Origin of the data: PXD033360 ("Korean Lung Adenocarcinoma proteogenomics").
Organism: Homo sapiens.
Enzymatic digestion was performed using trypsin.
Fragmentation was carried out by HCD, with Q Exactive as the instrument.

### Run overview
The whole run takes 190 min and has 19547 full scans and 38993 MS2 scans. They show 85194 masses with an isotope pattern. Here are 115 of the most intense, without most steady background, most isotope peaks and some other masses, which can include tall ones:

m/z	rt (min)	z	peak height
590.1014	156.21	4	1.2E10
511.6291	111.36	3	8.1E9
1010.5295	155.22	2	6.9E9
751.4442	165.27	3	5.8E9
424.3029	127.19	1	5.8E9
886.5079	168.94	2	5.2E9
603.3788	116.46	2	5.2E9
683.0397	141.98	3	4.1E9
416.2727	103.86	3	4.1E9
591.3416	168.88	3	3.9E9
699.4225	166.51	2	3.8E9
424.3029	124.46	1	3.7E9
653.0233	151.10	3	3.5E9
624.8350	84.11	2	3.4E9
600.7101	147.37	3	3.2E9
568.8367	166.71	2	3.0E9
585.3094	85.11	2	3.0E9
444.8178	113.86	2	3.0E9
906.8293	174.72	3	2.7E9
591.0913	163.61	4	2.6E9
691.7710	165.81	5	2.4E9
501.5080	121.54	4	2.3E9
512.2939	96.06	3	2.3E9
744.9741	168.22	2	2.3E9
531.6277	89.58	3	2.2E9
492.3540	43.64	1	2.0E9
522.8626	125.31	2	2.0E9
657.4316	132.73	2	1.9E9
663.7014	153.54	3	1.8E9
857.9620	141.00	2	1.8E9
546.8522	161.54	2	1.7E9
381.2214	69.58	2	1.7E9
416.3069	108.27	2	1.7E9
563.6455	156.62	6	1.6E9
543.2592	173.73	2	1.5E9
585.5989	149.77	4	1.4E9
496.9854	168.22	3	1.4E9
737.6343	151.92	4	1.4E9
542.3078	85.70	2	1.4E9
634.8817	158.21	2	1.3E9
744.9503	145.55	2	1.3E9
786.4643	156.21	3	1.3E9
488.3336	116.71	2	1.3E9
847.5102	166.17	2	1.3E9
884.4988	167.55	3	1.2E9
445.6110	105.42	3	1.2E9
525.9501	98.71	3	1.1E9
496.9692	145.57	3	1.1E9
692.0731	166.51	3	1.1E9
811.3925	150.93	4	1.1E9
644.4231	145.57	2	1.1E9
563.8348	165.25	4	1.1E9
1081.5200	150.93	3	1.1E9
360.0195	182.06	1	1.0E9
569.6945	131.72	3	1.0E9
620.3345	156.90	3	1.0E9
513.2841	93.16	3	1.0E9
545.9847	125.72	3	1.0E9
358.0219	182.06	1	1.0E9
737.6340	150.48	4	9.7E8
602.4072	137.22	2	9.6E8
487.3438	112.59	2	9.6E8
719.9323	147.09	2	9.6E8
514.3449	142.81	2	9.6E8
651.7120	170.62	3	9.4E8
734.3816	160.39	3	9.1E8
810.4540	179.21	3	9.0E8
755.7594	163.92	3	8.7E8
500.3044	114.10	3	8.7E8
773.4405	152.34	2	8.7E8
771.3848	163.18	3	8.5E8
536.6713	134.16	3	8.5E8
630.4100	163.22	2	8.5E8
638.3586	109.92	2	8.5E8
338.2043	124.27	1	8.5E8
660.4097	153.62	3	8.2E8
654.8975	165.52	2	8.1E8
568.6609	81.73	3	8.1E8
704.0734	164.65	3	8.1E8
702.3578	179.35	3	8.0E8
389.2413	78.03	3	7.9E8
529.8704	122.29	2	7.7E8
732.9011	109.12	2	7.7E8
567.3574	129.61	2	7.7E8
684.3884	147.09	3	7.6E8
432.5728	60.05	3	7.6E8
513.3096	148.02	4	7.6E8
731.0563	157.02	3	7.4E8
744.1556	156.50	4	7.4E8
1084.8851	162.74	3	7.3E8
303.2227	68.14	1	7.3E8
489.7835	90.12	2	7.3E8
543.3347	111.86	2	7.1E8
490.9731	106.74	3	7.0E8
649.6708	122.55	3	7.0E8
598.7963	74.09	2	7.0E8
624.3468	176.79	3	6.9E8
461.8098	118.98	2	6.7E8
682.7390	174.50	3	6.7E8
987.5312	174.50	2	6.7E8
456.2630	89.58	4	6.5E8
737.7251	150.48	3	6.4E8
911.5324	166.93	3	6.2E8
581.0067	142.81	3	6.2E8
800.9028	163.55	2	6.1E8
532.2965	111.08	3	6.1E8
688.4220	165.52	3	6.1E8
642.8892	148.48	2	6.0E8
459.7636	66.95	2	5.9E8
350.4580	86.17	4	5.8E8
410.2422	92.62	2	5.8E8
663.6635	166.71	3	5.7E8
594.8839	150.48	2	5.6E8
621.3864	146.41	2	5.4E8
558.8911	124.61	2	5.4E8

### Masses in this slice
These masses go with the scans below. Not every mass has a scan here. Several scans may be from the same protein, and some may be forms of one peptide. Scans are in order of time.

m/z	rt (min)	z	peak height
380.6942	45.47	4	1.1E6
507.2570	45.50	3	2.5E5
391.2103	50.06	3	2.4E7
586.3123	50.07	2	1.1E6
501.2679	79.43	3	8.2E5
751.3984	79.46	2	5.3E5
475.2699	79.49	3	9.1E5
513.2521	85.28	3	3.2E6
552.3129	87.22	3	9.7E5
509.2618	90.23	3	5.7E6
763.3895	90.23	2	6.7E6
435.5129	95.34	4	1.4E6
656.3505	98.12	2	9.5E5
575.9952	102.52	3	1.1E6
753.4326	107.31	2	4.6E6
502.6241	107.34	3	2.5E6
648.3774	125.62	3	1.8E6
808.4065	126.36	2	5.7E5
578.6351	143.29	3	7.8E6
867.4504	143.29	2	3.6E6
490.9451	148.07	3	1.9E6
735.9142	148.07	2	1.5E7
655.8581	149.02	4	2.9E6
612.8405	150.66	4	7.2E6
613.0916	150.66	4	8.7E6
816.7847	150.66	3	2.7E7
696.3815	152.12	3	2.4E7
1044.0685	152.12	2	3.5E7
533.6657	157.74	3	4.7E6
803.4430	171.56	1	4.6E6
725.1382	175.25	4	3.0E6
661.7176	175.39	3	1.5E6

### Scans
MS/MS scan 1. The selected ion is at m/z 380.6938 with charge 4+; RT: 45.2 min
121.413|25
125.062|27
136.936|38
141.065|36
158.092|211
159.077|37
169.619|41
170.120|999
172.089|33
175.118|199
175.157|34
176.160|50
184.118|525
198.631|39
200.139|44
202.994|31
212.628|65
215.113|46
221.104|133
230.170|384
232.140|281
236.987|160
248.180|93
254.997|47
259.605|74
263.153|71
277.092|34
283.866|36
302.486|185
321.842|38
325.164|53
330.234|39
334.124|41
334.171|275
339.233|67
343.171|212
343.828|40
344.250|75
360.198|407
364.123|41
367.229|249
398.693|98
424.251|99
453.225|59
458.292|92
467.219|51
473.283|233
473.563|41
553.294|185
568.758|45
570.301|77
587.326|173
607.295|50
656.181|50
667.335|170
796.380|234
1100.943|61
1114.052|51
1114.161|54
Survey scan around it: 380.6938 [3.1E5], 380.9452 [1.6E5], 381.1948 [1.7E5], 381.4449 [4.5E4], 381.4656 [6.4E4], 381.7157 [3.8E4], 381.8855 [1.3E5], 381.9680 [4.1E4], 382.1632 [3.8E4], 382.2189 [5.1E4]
Explained peaks:
mz,ion
158.092,y1-NH3
172.089,y3-NH3++
175.118,y1
184.118,b1++
212.628,b2++
215.113,y2-NH3
230.170,whole tag
232.140,y2
325.164,b4-H2O++
334.171,b4++
339.233,a1
343.171,y3-NH3
360.198,y3
367.229,b1
398.693,b5++
424.251,b2
467.219,b6++
473.283,y4
553.294,b3
568.758,y10-NH3++
570.301,y5-NH3
587.326,y5
667.335,b4
796.380,b5
Interpretation: (+229.16)-HGENEHNLQGR [99%]
From: 6-phosphofructo-2-kinase/fructose-2,6-bisphosphatase 3 (PFKFB3, Q16875)

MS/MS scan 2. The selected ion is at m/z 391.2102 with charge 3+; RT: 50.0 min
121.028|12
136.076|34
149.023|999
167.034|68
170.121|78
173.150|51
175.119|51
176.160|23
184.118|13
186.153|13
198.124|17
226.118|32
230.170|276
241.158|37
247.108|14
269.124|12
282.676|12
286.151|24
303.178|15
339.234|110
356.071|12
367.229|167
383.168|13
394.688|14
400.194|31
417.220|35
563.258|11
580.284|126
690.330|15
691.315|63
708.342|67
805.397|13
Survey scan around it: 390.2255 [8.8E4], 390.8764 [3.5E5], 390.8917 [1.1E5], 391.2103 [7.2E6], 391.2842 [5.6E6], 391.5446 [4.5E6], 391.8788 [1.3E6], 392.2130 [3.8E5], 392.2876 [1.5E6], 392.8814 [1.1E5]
Explained peaks:
mz,ion
136.076,imm Y
175.119,y1
184.118,b1++
230.170,whole tag
286.151,y2-NH3
303.178,y2
339.234,a1
367.229,b1
394.688,y6-NH3++
400.194,y3-NH3
417.220,y3
563.258,y4-NH3
580.284,y4
691.315,y5-NH3
708.342,y5
805.397,y6
Interpretation: (+229.16)-HPQYNQR [99%]
From: Cathepsin G (CTSG, P08311)

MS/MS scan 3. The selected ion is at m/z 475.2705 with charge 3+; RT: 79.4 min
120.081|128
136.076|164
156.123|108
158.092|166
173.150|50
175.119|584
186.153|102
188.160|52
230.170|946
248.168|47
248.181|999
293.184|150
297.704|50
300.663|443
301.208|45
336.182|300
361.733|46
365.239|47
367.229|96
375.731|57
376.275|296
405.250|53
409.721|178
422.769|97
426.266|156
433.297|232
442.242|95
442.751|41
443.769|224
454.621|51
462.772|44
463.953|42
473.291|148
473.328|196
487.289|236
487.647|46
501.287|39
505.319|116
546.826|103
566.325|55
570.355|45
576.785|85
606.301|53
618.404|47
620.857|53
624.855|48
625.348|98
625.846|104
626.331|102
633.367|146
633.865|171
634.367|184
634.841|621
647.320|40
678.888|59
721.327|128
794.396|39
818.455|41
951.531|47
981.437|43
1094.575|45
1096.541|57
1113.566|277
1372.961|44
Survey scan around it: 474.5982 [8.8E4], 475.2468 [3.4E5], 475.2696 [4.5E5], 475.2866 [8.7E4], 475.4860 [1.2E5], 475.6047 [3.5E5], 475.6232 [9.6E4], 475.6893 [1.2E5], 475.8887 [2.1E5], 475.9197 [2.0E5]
Explained peaks:
mz,ion
120.081,imm F
158.092,y1-NH3
175.119,y1
230.170,whole tag
422.769,b3++
487.289,b4++
625.348,b6++
625.846,b6++ isotope
Interpretation: (+229.16)-EK(+229.16)QEFER [80%]
From: Nucleolar transcription factor 1 (UBTF, P17480), if the peptide is right

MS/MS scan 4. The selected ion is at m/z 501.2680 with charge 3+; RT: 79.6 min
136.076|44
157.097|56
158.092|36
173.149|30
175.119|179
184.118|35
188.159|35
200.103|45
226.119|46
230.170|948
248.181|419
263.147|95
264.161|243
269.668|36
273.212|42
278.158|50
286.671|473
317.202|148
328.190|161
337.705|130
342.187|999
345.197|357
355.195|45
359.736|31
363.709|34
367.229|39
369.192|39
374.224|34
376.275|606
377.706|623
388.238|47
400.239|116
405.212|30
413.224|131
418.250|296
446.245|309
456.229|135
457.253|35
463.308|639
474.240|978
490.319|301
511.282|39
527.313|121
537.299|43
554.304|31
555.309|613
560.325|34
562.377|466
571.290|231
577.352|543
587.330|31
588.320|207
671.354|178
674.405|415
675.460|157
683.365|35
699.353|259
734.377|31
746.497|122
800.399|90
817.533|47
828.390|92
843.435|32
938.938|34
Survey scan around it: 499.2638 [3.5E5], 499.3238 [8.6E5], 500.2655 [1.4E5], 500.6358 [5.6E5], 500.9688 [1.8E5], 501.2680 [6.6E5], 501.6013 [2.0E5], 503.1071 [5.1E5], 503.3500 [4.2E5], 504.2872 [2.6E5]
Explained peaks:
mz,ion
230.170,whole tag
317.202,a1
337.705,y4++
345.197,b1
376.275,y1
446.245,a2
456.229,b2-H2O
457.253,y6-H2O++
474.240,b2
490.319,y2
560.325,y3-NH3
571.290,b3
577.352,y3
671.354,a4
674.405,y4
699.353,b4
800.399,a5
828.390,b5
Interpretation: (+229.16)-DEPQEPSNK(+229.16) [99%]
From: Nucleoprotein TPR (TPR, P12270)
Probable co-eluting peptide: (+229.16)-STHQAAIVSK(+229.16), 3+, precursor 500.64. Ions: b2 418.250, y2 463.308, b3 555.309, y3 562.377, y4 675.460, b4 683.365, y5 746.497, y6 817.533

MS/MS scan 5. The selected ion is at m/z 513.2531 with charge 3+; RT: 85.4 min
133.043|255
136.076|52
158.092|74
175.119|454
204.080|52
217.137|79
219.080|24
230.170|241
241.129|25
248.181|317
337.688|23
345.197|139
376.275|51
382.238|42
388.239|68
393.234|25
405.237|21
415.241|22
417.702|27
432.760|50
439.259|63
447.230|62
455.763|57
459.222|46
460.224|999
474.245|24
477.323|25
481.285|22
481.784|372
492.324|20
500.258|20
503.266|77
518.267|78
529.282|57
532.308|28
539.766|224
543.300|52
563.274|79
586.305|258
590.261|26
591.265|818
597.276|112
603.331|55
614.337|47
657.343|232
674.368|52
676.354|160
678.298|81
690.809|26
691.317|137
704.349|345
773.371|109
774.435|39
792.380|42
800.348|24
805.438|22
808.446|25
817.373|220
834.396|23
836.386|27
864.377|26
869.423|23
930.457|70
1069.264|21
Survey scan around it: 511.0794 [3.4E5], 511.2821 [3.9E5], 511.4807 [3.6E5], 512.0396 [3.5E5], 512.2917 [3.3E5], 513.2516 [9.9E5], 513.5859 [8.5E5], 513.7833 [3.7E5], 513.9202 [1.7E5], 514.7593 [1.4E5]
Explained peaks:
mz,ion
133.043,imm C(cam)
158.092,y1-NH3
175.119,y1
230.170,whole tag
337.688,y6++
345.197,b1
415.241,y3-NH3
417.702,y7++
460.224,b2
474.245,y8++
529.282,y4-NH3
539.766,y9++
563.274,a3
586.305,y5-NH3
591.265,b3
597.276,y10++
603.331,y5
657.343,y6-NH3
674.368,y6
676.354,a4
704.349,b4
817.373,y7-NH3
834.396,y7
836.386,a5
864.377,b5
930.457,y8-NH3
Interpretation: (+229.16)-DDMLC(+57.02)AGNTRR [99%]
From: Tryptase beta-2 (TPSB2, P20231) (or a close relative)

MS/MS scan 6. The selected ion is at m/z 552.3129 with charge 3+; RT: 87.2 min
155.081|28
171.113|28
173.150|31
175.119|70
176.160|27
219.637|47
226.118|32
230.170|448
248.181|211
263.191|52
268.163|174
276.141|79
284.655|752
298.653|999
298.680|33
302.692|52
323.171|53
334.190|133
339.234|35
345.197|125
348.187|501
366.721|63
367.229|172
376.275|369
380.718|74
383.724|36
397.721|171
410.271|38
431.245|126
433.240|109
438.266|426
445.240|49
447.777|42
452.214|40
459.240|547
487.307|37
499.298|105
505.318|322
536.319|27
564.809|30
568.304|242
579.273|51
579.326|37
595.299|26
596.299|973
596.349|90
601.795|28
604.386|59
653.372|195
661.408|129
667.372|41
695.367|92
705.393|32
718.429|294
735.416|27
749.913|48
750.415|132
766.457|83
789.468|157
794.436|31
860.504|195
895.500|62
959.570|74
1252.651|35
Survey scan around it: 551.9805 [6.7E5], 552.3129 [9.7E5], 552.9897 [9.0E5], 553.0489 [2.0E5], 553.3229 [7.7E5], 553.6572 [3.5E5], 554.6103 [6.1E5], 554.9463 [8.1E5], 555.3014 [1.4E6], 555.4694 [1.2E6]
Explained peaks:
mz,ion
175.119,y1
219.637,b2++
230.170,whole tag
268.163,b3++
298.680,y5++
339.234,a1
367.229,b1
380.718,b5++
410.271,a2
438.266,b2
445.240,b6++
499.298,y4
579.326,y5-NH3
596.349,y5
653.372,y6
766.457,y7
895.500,y8
Interpretation: (+229.16)-HAPPQELGPPVQR [99%]
From: Nucleoprotein TPR (TPR, P12270)
Probable co-eluting peptide: (+229.16)-DNHVVAAGGVEK(+229.16), 3+, precursor 551.98. Ions: y1 376.275, b2 459.240, y2 505.318, b3 596.299, y3 604.386, y4 661.408, b4 695.367, y5 718.429, y6 789.468, b5 794.436, y7 860.504, y8 959.570

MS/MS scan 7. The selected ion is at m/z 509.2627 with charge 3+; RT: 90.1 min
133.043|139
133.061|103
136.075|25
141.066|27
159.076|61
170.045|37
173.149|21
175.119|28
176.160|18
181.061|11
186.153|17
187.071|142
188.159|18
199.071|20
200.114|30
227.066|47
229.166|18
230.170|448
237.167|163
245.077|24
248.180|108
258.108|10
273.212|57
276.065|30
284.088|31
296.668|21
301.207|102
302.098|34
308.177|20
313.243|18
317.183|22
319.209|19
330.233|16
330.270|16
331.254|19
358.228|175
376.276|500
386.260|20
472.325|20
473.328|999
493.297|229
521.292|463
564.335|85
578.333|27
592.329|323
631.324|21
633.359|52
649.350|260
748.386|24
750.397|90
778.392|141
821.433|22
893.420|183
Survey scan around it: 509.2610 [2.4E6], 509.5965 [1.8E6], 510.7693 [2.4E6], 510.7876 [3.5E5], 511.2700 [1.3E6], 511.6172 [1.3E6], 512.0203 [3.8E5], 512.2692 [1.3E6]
Explained peaks:
mz,ion
133.043,imm C(cam)
136.075,imm Y
159.076,int GE-CO
187.071,int GE
227.066,int ED-H2O
230.170,whole tag
237.167,y2++
245.077,int ED
258.108,int AGE
273.212,a1
276.065,int DC(+57.02)
284.088,int GED-H2O
301.207,b1
302.098,int GED
317.183,y3++
330.233,a2
358.228,b2
376.276,y1
473.328,y2
493.297,a3
521.292,b3
564.335,a4
592.329,b4
633.359,y3
649.350,b5
748.386,y4
750.397,a6
778.392,b6
893.420,b7
Interpretation: (+229.16)-AGYAGEDC(+57.02)PK(+229.16) [99%]
From: Actin-like protein 6A (ACTL6A, O96019) (or a close relative)

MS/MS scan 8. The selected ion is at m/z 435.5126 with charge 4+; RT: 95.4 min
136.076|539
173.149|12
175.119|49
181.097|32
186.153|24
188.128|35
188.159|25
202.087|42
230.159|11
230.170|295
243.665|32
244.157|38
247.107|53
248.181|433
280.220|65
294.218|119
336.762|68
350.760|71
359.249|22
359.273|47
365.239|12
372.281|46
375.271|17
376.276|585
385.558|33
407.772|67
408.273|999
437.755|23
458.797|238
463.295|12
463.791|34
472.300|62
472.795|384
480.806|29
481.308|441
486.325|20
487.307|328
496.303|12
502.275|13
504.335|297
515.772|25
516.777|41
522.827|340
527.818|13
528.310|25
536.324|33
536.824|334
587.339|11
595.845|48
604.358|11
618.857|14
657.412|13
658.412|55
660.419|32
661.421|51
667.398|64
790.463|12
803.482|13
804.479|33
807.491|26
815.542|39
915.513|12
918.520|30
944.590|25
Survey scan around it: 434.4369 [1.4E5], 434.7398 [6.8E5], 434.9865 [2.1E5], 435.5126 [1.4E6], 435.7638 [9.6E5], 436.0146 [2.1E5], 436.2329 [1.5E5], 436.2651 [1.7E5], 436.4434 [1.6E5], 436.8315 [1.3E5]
Explained peaks:
mz,ion
136.076,imm Y
230.170,whole tag
244.157,y2-NH3++
294.218,b1++
350.760,b2++
359.249,y1-NH3
376.276,y1
408.273,b3++
463.791,b4-H2O++
472.795,b4++
486.325,y2-H2O
487.307,y2-NH3
504.335,y2
527.818,b5-H2O++
528.310,b5-NH3++
536.824,b5++
667.398,y3
815.542,b3
944.590,b4
Interpretation: (+229.16)-K(+229.16)LDEQYQK(+229.16) [99%]
From: Prefoldin subunit 3 (VBP1, P61758)

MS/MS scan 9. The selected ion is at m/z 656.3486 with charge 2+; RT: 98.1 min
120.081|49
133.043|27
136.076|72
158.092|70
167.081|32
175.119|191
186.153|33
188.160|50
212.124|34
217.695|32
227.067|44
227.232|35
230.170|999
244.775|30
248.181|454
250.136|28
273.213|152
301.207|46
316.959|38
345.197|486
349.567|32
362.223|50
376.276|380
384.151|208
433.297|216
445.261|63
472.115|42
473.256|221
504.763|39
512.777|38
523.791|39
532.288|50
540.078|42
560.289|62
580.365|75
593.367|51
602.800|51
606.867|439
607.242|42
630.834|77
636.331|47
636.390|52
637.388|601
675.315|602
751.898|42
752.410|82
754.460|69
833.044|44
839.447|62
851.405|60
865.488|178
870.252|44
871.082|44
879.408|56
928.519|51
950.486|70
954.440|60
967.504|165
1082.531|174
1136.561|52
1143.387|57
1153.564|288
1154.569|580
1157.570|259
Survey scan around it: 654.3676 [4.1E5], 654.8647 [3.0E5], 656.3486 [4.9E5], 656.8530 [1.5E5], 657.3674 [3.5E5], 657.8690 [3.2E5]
Explained peaks:
mz,ion
120.081,imm F
230.170,whole tag
345.197,b1
376.276,y1
433.297,y2
445.261,a2
473.256,b2
532.288,a3
560.289,b3
580.365,y3
637.388,y4
675.315,b4
752.410,y5
839.447,y6
851.405,a6
879.408,b6
950.486,y7-NH3
967.504,y7
Interpretation: (+229.16)-DQSDGFGK(+229.16) [99%]
From: Scinderin (SCIN, Q9Y6U3)

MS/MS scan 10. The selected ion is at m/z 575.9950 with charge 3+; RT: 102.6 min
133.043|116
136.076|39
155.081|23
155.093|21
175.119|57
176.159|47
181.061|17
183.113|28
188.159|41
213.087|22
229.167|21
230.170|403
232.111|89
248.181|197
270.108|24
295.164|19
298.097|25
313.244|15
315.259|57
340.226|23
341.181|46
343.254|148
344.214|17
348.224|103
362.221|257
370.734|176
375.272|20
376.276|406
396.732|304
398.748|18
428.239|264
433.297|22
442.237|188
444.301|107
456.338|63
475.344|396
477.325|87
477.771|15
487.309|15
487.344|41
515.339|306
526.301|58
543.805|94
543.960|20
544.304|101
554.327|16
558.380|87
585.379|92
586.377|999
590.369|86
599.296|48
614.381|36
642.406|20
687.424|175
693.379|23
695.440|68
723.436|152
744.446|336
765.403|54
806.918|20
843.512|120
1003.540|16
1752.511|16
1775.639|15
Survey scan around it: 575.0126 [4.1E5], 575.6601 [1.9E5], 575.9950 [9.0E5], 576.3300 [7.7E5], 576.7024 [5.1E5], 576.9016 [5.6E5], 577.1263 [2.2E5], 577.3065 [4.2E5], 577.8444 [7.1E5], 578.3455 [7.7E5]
Explained peaks:
mz,ion
133.043,imm C(cam)
155.081,int GP
213.087,int PD
230.170,whole tag
270.108,int GPD
298.097,int HC(+57.02)
315.259,a1
343.254,b1
344.214,y4++
362.221,b5++
376.276,y1
442.237,b6++
444.301,b2
475.344,y2
487.344,a3
515.339,b3
558.380,a4
586.377,b4
590.369,y3
687.424,y4
695.440,a5
723.436,b5
744.446,y5
843.512,y6
1003.540,y7
Interpretation: (+229.16)-LTAAHC(+57.02)VGPDVK(+229.16) [99%]
From: Tryptase beta-2 (TPSB2, P20231) (or a close relative)

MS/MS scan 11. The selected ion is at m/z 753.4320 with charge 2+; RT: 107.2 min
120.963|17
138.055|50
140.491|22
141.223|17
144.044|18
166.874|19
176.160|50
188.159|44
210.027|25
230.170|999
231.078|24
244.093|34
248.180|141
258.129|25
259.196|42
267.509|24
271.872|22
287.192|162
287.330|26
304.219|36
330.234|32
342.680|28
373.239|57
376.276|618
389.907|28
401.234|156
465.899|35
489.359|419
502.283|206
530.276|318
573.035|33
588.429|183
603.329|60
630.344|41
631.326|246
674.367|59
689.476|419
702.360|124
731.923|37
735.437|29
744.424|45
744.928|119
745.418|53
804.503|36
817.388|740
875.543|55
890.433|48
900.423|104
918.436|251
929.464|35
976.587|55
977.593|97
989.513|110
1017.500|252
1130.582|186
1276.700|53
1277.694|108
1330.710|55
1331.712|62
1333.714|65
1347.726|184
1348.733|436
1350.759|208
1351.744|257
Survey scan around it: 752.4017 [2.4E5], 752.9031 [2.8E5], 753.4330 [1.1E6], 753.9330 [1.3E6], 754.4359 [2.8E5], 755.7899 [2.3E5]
Explained peaks:
mz,ion
230.170,whole tag
244.093,int NE
259.196,a1
287.192,b1
373.239,a2
376.276,y1
401.234,b2
489.359,y2
502.283,a3
530.276,b3
588.429,y3
603.329,a4
631.326,b4
674.367,a5
689.476,y4
702.360,b5
744.424,precursor-H2O++
804.503,y5
817.388,b6
875.543,y6
900.423,b7-H2O
918.436,b7
976.587,y7
989.513,a8
1017.500,b8
1130.582,b9
Interpretation: (+229.16)-GNETADTVLK(+229.16) [99%]
From: Prefoldin subunit 3 (VBP1, P61758)

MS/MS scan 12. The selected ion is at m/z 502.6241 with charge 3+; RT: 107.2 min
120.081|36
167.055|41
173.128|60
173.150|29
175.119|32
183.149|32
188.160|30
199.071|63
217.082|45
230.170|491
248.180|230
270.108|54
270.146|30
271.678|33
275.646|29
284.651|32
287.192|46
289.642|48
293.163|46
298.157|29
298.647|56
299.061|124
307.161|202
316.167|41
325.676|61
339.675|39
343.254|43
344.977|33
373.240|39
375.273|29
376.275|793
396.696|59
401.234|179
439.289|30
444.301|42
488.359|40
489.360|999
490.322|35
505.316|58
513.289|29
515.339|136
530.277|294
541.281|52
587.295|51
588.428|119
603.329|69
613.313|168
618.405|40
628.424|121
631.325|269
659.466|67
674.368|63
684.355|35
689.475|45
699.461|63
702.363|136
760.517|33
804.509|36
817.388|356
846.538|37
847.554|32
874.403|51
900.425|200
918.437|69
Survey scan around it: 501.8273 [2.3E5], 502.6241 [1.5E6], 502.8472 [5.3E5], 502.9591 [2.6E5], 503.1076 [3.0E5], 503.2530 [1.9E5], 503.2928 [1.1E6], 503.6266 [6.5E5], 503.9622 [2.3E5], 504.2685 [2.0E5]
The same neutral mass as scan 11, in a different charge state and at about the same time. Shared peaks include scan 11's b5, b6, b7, y1, y2, y3, y4 and y5.
Explained peaks:
mz,ion
199.071,int DT-H2O
217.082,int DT
230.170,whole tag
287.192,b1
373.240,a2
376.275,y1
401.234,b2
489.360,y2
530.277,b3
588.428,y3
603.329,a4
613.313,b4-H2O
631.325,b4
674.368,a5
684.355,b5-H2O
689.475,y4
702.363,b5
804.509,y5
817.388,b6
900.425,b7-H2O
918.437,b7
Interpretation: (+229.16)-GNETADTVLK(+229.16) [99%]
From: Prefoldin subunit 3 (VBP1, P61758)

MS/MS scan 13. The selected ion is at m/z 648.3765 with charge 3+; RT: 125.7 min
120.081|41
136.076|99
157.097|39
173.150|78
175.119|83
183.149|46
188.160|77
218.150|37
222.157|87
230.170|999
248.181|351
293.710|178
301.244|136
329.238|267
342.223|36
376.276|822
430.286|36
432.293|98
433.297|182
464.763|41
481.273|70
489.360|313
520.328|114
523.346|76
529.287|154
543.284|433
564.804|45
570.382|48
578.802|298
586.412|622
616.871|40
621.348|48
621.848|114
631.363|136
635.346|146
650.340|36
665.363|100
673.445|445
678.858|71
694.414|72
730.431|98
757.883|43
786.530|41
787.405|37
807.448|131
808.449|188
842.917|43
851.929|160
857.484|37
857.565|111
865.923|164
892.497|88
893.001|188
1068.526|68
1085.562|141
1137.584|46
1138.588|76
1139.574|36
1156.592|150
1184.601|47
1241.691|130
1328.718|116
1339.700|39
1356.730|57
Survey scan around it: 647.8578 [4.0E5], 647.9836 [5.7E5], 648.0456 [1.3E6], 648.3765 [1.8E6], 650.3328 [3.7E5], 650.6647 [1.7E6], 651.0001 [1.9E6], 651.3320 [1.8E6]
Explained peaks:
mz,ion
230.170,whole tag
293.710,y3++
301.244,a1
329.238,b1
376.276,y1
489.360,y2
543.284,b7++
578.802,b8++
586.412,y3
635.346,b9++
673.445,y4
678.858,b10++
694.414,b4-NH3
786.530,y5
807.448,y12++
808.449,b5-NH3
857.565,y6
1068.526,b7-NH3
1085.562,b7
1138.588,b8-H2O
1139.574,b8-NH3
1156.592,b8
Interpretation: (+229.16)-VPRENMEAISPLK(+229.16) selected as M+1 [99%]
From: Actin-like protein 6A (ACTL6A, O96019)

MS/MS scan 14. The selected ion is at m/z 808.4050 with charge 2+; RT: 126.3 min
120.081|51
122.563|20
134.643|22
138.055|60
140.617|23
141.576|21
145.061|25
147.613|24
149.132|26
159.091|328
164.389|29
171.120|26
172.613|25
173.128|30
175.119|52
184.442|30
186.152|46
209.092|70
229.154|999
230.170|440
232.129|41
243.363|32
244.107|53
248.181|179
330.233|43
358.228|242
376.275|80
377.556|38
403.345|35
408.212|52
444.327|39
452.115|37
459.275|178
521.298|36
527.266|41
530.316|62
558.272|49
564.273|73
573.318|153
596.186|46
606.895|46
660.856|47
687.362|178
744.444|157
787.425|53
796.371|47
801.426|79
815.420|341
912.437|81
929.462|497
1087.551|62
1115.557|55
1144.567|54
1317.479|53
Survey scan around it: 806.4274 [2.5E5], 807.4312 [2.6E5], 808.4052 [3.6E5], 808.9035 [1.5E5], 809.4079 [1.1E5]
Explained peaks:
mz,ion
145.061,int GS
159.091,imm W
229.154,y2
230.170,whole tag
244.107,int WG
330.233,a1
358.228,b1
459.275,b2
573.318,b3
687.362,b4
787.425,a5
815.420,b5
912.437,b6-NH3
929.462,b6
Interpretation: (+229.16)-QTNNQNWGSQPI [99%]
From: Heterogeneous nuclear ribonucleoprotein Q (SYNCRIP, O60506)

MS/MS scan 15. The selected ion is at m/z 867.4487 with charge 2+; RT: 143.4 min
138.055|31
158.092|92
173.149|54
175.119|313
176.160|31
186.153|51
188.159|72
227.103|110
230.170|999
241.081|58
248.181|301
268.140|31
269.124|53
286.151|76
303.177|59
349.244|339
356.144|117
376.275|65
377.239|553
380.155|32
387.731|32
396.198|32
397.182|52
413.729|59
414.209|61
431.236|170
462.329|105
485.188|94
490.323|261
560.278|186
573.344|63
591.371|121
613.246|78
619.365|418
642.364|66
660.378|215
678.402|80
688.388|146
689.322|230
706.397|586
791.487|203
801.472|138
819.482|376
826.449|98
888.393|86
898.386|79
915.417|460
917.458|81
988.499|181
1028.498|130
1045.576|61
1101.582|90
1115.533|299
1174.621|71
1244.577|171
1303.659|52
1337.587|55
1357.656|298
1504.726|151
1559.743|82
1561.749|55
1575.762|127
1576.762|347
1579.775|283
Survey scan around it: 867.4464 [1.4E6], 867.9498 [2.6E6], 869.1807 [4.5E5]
Explained peaks:
mz,ion
158.092,y1-NH3
175.119,y1
227.103,int PE
230.170,whole tag
286.151,y2-NH3
303.177,y2
349.244,a1
356.144,int PEE
377.239,b1
414.209,y3-NH3
431.236,y3
462.329,a2
485.188,int PEEE
490.323,b2
560.278,y4
591.371,a3
613.246,int PEEEQ
619.365,b3
678.402,a4
688.388,b4-H2O
689.322,y5
706.397,b4
791.487,a5
801.472,b5-H2O
819.482,b5
898.386,y7-NH3
915.417,y7
1028.498,y8
1045.576,b7
1115.533,y9
1174.621,b8
1244.577,y10
1303.659,b9
1357.656,y11
Interpretation: (+229.16)-FLESLPEEEQQR [99%]
From: Nucleolar transcription factor 1 (UBTF, P17480)

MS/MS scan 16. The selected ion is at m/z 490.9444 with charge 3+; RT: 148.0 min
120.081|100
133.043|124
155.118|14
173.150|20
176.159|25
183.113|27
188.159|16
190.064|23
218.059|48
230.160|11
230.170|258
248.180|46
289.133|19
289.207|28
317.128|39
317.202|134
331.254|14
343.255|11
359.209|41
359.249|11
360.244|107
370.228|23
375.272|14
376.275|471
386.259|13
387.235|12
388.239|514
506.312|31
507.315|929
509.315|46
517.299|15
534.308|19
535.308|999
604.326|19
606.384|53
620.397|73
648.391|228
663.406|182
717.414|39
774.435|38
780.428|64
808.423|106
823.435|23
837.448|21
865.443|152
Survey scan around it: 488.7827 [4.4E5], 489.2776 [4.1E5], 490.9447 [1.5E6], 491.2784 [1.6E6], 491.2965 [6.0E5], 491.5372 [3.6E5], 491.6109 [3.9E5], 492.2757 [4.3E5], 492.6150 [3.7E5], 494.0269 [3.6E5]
Explained peaks:
mz,ion
120.081,imm F
133.043,imm C(cam)
190.064,int C(+57.02)G-CO
218.059,int C(+57.02)G
230.170,whole tag
289.207,a1
317.128,int C(+57.02)GV
317.202,b1
359.249,y1-NH3
360.244,a2
370.228,b2-H2O
376.275,y1
388.239,b2
507.315,y2
517.299,b3-H2O
535.308,b3
606.384,y3
620.397,a4
648.391,b4
663.406,y4
780.428,a5
808.423,b5
823.435,y5
837.448,a6
865.443,b6
Interpretation: (+229.16)-SAFLC(+57.02)GVMK(+229.16) [99%]
From: Heterogeneous nuclear ribonucleoprotein Q (SYNCRIP, O60506) (or a close relative)

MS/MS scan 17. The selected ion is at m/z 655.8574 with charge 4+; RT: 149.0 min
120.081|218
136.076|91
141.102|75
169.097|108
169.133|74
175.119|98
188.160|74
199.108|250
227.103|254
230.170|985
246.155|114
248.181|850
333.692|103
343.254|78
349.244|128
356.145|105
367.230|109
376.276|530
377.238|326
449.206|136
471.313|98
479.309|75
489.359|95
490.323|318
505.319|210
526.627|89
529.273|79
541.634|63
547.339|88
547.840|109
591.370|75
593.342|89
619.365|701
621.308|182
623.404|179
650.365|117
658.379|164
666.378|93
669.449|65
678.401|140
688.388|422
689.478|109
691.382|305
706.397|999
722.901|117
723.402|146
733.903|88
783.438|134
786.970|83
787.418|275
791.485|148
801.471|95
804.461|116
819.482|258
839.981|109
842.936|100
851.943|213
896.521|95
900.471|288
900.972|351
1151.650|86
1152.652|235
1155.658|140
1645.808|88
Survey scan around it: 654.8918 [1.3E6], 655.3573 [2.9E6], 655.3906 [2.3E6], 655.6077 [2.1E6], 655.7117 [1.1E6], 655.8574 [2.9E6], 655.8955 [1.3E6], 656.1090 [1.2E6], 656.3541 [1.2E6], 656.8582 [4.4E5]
Explained peaks:
mz,ion
120.081,imm F
199.108,int PE-CO
227.103,int PE
230.170,whole tag
349.244,a1
356.145,int PEE
376.276,y1
377.238,b1
490.323,b2
505.319,y2
591.370,a3
619.365,b3
658.379,y9++
678.401,a4
688.388,b4-H2O
691.382,y4
706.397,b4
722.901,y10++
723.402,y10++ isotope
787.418,y11++
791.485,a5
801.471,b5-H2O
804.461,y5
819.482,b5
842.936,y12-H2O++
851.943,y12++
900.471,y13++
900.972,y13++ isotope
Interpretation: (+229.16)-FLESLPEEEQQRVLGEEK(+229.16) selected as M+2 [99%]
From: Nucleolar transcription factor 1 (UBTF, P17480)

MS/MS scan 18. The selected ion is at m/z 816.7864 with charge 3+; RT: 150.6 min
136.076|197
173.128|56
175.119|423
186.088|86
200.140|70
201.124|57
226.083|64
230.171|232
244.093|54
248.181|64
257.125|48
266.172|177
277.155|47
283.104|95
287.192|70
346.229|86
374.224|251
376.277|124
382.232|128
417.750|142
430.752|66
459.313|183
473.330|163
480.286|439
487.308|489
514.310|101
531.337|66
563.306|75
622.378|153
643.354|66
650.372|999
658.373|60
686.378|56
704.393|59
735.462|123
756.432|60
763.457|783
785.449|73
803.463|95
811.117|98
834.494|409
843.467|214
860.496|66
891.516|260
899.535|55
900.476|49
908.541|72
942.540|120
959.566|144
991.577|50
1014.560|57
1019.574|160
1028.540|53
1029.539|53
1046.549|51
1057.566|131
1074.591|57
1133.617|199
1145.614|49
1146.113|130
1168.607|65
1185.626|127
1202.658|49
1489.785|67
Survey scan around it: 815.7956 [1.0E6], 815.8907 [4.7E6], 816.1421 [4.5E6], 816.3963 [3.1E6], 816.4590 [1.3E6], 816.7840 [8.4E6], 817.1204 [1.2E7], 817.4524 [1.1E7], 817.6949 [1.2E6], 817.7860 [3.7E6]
Explained peaks:
mz,ion
136.076,imm Y
173.128,int SI-CO
175.119,y1
186.088,int GQ
201.124,int SI
230.171,whole tag
244.093,int QD
257.125,int AGQ
266.172,y4++
277.155,int IY
287.192,b1
346.229,a2
374.224,b2
430.752,y7++
459.313,a3
480.286,y8++
487.308,b3
514.310,y4-NH3
531.337,y4
622.378,a4
643.354,y5-NH3
650.372,b4
658.373,y11++
735.462,a5
756.432,y6-NH3
763.457,b5
811.117,precursor-NH3+++
834.494,b6
860.496,y7
891.516,b7
942.540,y8-NH3
959.566,y8
991.577,a8
1019.574,b8
1057.566,y9-NH3
1074.591,y9
1133.617,b9
1185.626,y10-NH3
1202.658,y10
1489.785,b12
Interpretation: (+229.16)-GSIYLAGQNIQDVSLESLRR [99%]
From: Iron-sulfur clusters transporter ABCB7, mitochondrial (ABCB7, O75027)

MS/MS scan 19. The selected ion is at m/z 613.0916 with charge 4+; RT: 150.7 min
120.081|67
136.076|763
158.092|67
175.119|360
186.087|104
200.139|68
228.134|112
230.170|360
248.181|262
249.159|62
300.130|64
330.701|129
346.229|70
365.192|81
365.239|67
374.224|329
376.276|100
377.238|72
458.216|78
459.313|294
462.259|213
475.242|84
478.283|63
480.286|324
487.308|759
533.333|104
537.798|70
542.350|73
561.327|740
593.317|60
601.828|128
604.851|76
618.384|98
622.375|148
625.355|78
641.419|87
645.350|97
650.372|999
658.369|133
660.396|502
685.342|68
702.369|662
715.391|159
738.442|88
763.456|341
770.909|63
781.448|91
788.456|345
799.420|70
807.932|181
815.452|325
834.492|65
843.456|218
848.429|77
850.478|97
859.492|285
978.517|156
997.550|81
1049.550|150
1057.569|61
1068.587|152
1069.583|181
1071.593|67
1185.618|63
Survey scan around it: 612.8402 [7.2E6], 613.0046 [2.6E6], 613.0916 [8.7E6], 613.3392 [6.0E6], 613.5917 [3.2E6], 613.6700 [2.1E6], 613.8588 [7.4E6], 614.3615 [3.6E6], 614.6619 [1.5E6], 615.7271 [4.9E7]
Explained peaks:
mz,ion
136.076,imm Y
158.092,y1-NH3
175.119,y1
186.087,int GQ
200.139,int NI-CO
228.134,int NI
230.170,whole tag
300.130,int GQN
346.229,a2
374.224,b2
459.313,a3
480.286,y8++
487.308,b3
537.798,y9++
593.317,y10-NH3++
601.828,y10++
622.375,a4
650.372,b4
658.369,y11++
715.391,y12++
763.456,b5
770.909,y13-NH3++
799.420,y14-NH3++
807.932,y14++
834.492,b6
843.456,y15++
1057.569,y9-NH3
1185.618,y10-NH3
Interpretation: (+229.16)-GSIYLAGQNIQDVSLESLRR selected as M+1 [99%]
From: Iron-sulfur clusters transporter ABCB7, mitochondrial (ABCB7, O75027)

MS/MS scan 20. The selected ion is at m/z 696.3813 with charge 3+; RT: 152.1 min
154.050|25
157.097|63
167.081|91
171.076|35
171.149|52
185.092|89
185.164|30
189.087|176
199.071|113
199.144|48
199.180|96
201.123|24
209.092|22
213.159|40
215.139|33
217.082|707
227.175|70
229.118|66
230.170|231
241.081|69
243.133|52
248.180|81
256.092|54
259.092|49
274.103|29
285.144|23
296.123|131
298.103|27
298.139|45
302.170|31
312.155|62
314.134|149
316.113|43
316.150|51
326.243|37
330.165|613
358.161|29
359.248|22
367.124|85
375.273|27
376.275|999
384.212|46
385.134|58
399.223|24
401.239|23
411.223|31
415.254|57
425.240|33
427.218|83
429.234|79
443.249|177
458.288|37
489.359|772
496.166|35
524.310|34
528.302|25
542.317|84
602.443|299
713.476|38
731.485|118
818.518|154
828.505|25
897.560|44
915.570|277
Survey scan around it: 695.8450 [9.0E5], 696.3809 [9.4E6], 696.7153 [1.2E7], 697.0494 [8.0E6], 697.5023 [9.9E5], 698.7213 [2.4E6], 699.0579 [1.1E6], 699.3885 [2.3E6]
Explained peaks:
mz,ion
157.097,int PS-CO
167.081,int PS-H2O
171.149,int VV-CO
185.092,int PS
185.164,int IV-CO
189.087,a2
199.071,b2-H2O
199.144,int VV
199.180,int LI-CO
201.123,int VE-CO
213.159,int IV
215.139,int EL-CO
217.082,b2
227.175,int LI
229.118,int VE
230.170,whole tag
241.081,int EE-H2O
243.133,int EL
256.092,int EGS-H2O
259.092,int EE
274.103,int EGS
296.123,int SEP-H2O
298.103,int EEG-H2O
302.170,a3
312.155,b3-H2O
314.134,int SEP
316.113,int EEG
326.243,int LIV
330.165,b3
358.161,int VEE
359.248,y1-NH3
376.275,y1
415.254,a4
425.240,b4-H2O
427.218,int PSEL
443.249,b4
458.288,y6++
489.359,y2
524.310,b5-H2O
542.317,b5
602.443,y3
713.476,y4-H2O
731.485,y4
818.518,y5
897.560,y6-H2O
915.570,y6
Interpretation: SELIVVEEGSEPSELIK(+229.16) [99%]
From: Scinderin (SCIN, Q9Y6U3)

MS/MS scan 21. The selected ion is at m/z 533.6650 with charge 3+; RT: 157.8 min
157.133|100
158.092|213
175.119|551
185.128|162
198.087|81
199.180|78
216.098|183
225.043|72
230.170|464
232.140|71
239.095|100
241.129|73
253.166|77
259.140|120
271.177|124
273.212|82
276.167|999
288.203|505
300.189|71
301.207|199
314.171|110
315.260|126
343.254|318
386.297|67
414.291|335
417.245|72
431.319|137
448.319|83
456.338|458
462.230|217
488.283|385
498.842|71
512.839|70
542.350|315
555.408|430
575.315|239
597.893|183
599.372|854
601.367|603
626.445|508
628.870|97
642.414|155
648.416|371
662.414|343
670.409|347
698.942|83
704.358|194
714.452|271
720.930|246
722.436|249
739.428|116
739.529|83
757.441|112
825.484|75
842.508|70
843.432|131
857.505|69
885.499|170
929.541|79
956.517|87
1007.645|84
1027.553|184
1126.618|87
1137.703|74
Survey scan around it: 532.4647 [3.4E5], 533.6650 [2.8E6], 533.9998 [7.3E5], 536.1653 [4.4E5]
Explained peaks:
mz,ion
157.133,int AL-CO
158.092,y1-NH3
175.119,y1
185.128,int AL
230.170,whole tag
259.140,y2-NH3
276.167,y2
315.260,a1
343.254,b1
448.319,b6++
456.338,b2
462.230,y4
512.839,b7++
555.408,b3
575.315,y5
597.893,b9++
626.445,b4
628.870,y11++
662.414,b10++
704.358,y6
739.529,b5
843.432,y7-NH3
956.517,y8-NH3
1007.645,b7-NH3
1027.553,y9-NH3
1126.618,y10-NH3
Interpretation: (+229.16)-LLVALRELGETR [99%]
From: Nucleoprotein TPR (TPR, P12270)
Probable co-eluting peptide: (+229.16)-ALQGASQIIAEIR, 3+, precursor 533.65. Ions: y2 288.203, b2 414.291, y3 417.245, y4 488.283, b3 542.350, b4 599.372, y5 601.367, b5 670.409, y6 714.452, b6 757.441, y7 842.508, b7 885.499, y8 929.541

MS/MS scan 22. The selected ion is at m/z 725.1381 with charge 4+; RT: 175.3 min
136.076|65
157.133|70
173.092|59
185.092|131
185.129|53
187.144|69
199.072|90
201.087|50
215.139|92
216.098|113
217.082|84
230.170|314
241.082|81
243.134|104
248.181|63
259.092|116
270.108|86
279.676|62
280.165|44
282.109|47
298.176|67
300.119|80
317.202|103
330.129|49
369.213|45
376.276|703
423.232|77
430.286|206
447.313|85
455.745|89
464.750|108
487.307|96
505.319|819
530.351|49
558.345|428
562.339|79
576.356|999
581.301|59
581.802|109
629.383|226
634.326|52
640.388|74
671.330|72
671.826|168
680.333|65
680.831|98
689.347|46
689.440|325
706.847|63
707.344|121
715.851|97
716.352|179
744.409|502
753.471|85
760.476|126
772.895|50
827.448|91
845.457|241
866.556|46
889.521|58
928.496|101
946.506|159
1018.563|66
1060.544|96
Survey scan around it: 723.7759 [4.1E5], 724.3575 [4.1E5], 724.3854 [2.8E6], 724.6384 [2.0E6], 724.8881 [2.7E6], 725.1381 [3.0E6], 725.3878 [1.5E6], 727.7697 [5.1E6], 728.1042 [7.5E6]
Explained peaks:
mz,ion
157.133,int AL-CO
173.092,int TA
185.129,int AL
187.144,int LT-CO
199.072,int DT-H2O
201.087,int EA
215.139,int LT
216.098,int TN
217.082,int DT
230.170,whole tag
241.082,int EE-H2O
243.134,int LE
259.092,int EE
279.676,y3-H2O++
280.165,y3-NH3++
317.202,b1
330.129,int EEA
376.276,y1
430.286,b2
487.307,y2-H2O
505.319,y2
530.351,a3
558.345,b3
576.356,y3
629.383,b4
689.440,y4
744.409,b5
760.476,y5
827.448,b6-H2O
845.457,b6
889.521,y6
928.496,b7-H2O
946.506,b7
1018.563,y7
1060.544,b8
Interpretation: (+229.16)-SLQADTTNTDTALTTLEEALAEK(+229.16) selected as M+3 [99%]
From: ELKS/Rab6-interacting/CAST family member 1 (ERC1, Q8IUD2)

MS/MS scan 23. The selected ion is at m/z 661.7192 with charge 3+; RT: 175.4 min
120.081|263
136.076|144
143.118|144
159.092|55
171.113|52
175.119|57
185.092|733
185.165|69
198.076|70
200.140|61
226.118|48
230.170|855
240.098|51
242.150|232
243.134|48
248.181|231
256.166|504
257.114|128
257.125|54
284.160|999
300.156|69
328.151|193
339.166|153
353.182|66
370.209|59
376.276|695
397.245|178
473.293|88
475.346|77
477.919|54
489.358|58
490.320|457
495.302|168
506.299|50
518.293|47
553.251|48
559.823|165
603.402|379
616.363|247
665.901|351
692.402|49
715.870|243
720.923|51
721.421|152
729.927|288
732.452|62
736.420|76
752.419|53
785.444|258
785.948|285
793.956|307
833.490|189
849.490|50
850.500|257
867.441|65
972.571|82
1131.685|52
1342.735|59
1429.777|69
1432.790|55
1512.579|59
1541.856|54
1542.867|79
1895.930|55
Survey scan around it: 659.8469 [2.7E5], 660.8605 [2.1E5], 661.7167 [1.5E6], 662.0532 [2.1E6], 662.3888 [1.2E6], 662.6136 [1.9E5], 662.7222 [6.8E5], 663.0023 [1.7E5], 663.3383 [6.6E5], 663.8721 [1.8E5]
Explained peaks:
mz,ion
143.118,int AV-CO
171.113,int AV
185.092,b2
230.170,whole tag
242.150,int LQ
243.134,int LE
256.166,a3
257.125,int QQ
284.160,b3
370.209,int LQQ
376.276,y1
397.245,b4
473.293,y2-NH3
490.320,y2
495.302,y6++
559.823,y7++
603.402,y3
616.363,y8++
665.901,y9++
720.923,y10-H2O++
721.421,y10-NH3++
729.927,y10++
732.452,y4
785.444,y11-NH3++
785.948,y11-NH3++ isotope
793.956,y11++
833.490,y5
850.500,y12++
972.571,y6-NH3
Interpretation: (+42.01)-AAVLQQVLERTELNK(+229.16) [99%]
From: Nucleoprotein TPR (TPR, P12270)

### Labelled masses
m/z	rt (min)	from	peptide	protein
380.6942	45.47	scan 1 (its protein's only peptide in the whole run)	(+229.16)-HGENEHNLQGR	PFKFB3 (rests on one peptide)
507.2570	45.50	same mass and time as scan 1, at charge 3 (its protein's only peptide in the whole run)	(+229.16)-HGENEHNLQGR	PFKFB3 (rests on one peptide)
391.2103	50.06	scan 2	(+229.16)-HPQYNQR	CTSG
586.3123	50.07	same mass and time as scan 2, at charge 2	(+229.16)-HPQYNQR	CTSG
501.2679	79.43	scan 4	(+229.16)-DEPQEPSNK(+229.16)	TPR
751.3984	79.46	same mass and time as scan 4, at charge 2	(+229.16)-DEPQEPSNK(+229.16)	TPR
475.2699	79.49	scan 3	(+229.16)-EK(+229.16)QEFER (uncertain)	UBTF, if the peptide is right
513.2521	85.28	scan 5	(+229.16)-DDMLC(+57.02)AGNTRR	TPSB2 (or a close relative)
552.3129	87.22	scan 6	(+229.16)-HAPPQELGPPVQR	TPR
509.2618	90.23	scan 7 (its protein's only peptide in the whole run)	(+229.16)-AGYAGEDC(+57.02)PK(+229.16)	ACTL6A (or a close relative) (rests on one peptide)
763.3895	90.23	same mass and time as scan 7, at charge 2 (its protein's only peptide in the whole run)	(+229.16)-AGYAGEDC(+57.02)PK(+229.16)	ACTL6A (or a close relative) (rests on one peptide)
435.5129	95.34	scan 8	(+229.16)-K(+229.16)LDEQYQK(+229.16)	VBP1
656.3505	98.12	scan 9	(+229.16)-DQSDGFGK(+229.16)	SCIN
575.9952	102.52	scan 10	(+229.16)-LTAAHC(+57.02)VGPDVK(+229.16)	TPSB2 (or a close relative)
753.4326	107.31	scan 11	(+229.16)-GNETADTVLK(+229.16)	VBP1
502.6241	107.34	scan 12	(+229.16)-GNETADTVLK(+229.16)	VBP1
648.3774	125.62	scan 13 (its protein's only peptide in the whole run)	(+229.16)-VPRENMEAISPLK(+229.16) selected as M+1	ACTL6A (rests on one peptide)
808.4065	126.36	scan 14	(+229.16)-QTNNQNWGSQPI	SYNCRIP
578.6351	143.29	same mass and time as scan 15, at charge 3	(+229.16)-FLESLPEEEQQR	UBTF
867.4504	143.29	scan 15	(+229.16)-FLESLPEEEQQR	UBTF
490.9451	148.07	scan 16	(+229.16)-SAFLC(+57.02)GVMK(+229.16)	SYNCRIP (or a close relative)
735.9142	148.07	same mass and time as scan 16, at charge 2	(+229.16)-SAFLC(+57.02)GVMK(+229.16)	SYNCRIP (or a close relative)
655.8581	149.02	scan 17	(+229.16)-FLESLPEEEQQRVLGEEK(+229.16) selected as M+2	UBTF
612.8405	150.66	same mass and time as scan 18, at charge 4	(+229.16)-GSIYLAGQNIQDVSLESLRR	ABCB7
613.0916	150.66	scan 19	(+229.16)-GSIYLAGQNIQDVSLESLRR selected as M+1	ABCB7
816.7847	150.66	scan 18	(+229.16)-GSIYLAGQNIQDVSLESLRR	ABCB7
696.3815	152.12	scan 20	SELIVVEEGSEPSELIK(+229.16)	SCIN
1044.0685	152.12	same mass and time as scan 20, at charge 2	SELIVVEEGSEPSELIK(+229.16)	SCIN
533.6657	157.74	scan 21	(+229.16)-LLVALRELGETR	TPR
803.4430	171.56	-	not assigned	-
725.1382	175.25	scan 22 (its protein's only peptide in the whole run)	(+229.16)-SLQADTTNTDTALTTLEEALAEK(+229.16) selected as M+3	ERC1 (rests on one peptide)
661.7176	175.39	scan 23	(+42.01)-AAVLQQVLERTELNK(+229.16)	TPR

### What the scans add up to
- Scans 4, 6, 21 and 23: 4 peptides of Nucleoprotein TPR (TPR, P12270). These scans cover residues 2-16, 553-564, 1629-1637 and 2088-2100 of its 2363 residues.
- Scans 5 and 10: 2 peptides of Tryptase beta-2 (TPSB2, P20231). These scans cover residues 70-81 and 207-217 of its 275 residues. Each could also come from a close relative.
- Scans 7 and 13: 2 peptides of Actin-like protein 6A (ACTL6A, O96019). These scans cover residues 25-34 and 77-89 of its 429 residues. 1 of the peptides could also come from a close relative.
- Scans 8, 11 and 12: 2 peptides of Prefoldin subunit 3 (VBP1, P61758). These scans cover residues 42-59 of its 197 residues.
- Scans 9 and 20: 2 peptides of Scinderin (SCIN, Q9Y6U3). These scans cover residues 206-222 and 351-358 of its 715 residues.
- Scans 14 and 16: 2 peptides of Heterogeneous nuclear ribonucleoprotein Q (SYNCRIP, O60506). These scans cover residues 92-100 and 579-590 of its 623 residues. 1 of the peptides could also come from a close relative.
- Scans 15 and 17: 2 peptides of Nucleolar transcription factor 1 (UBTF, P17480). These scans cover residues 361-378 of its 764 residues. Scan 3 may belong here too.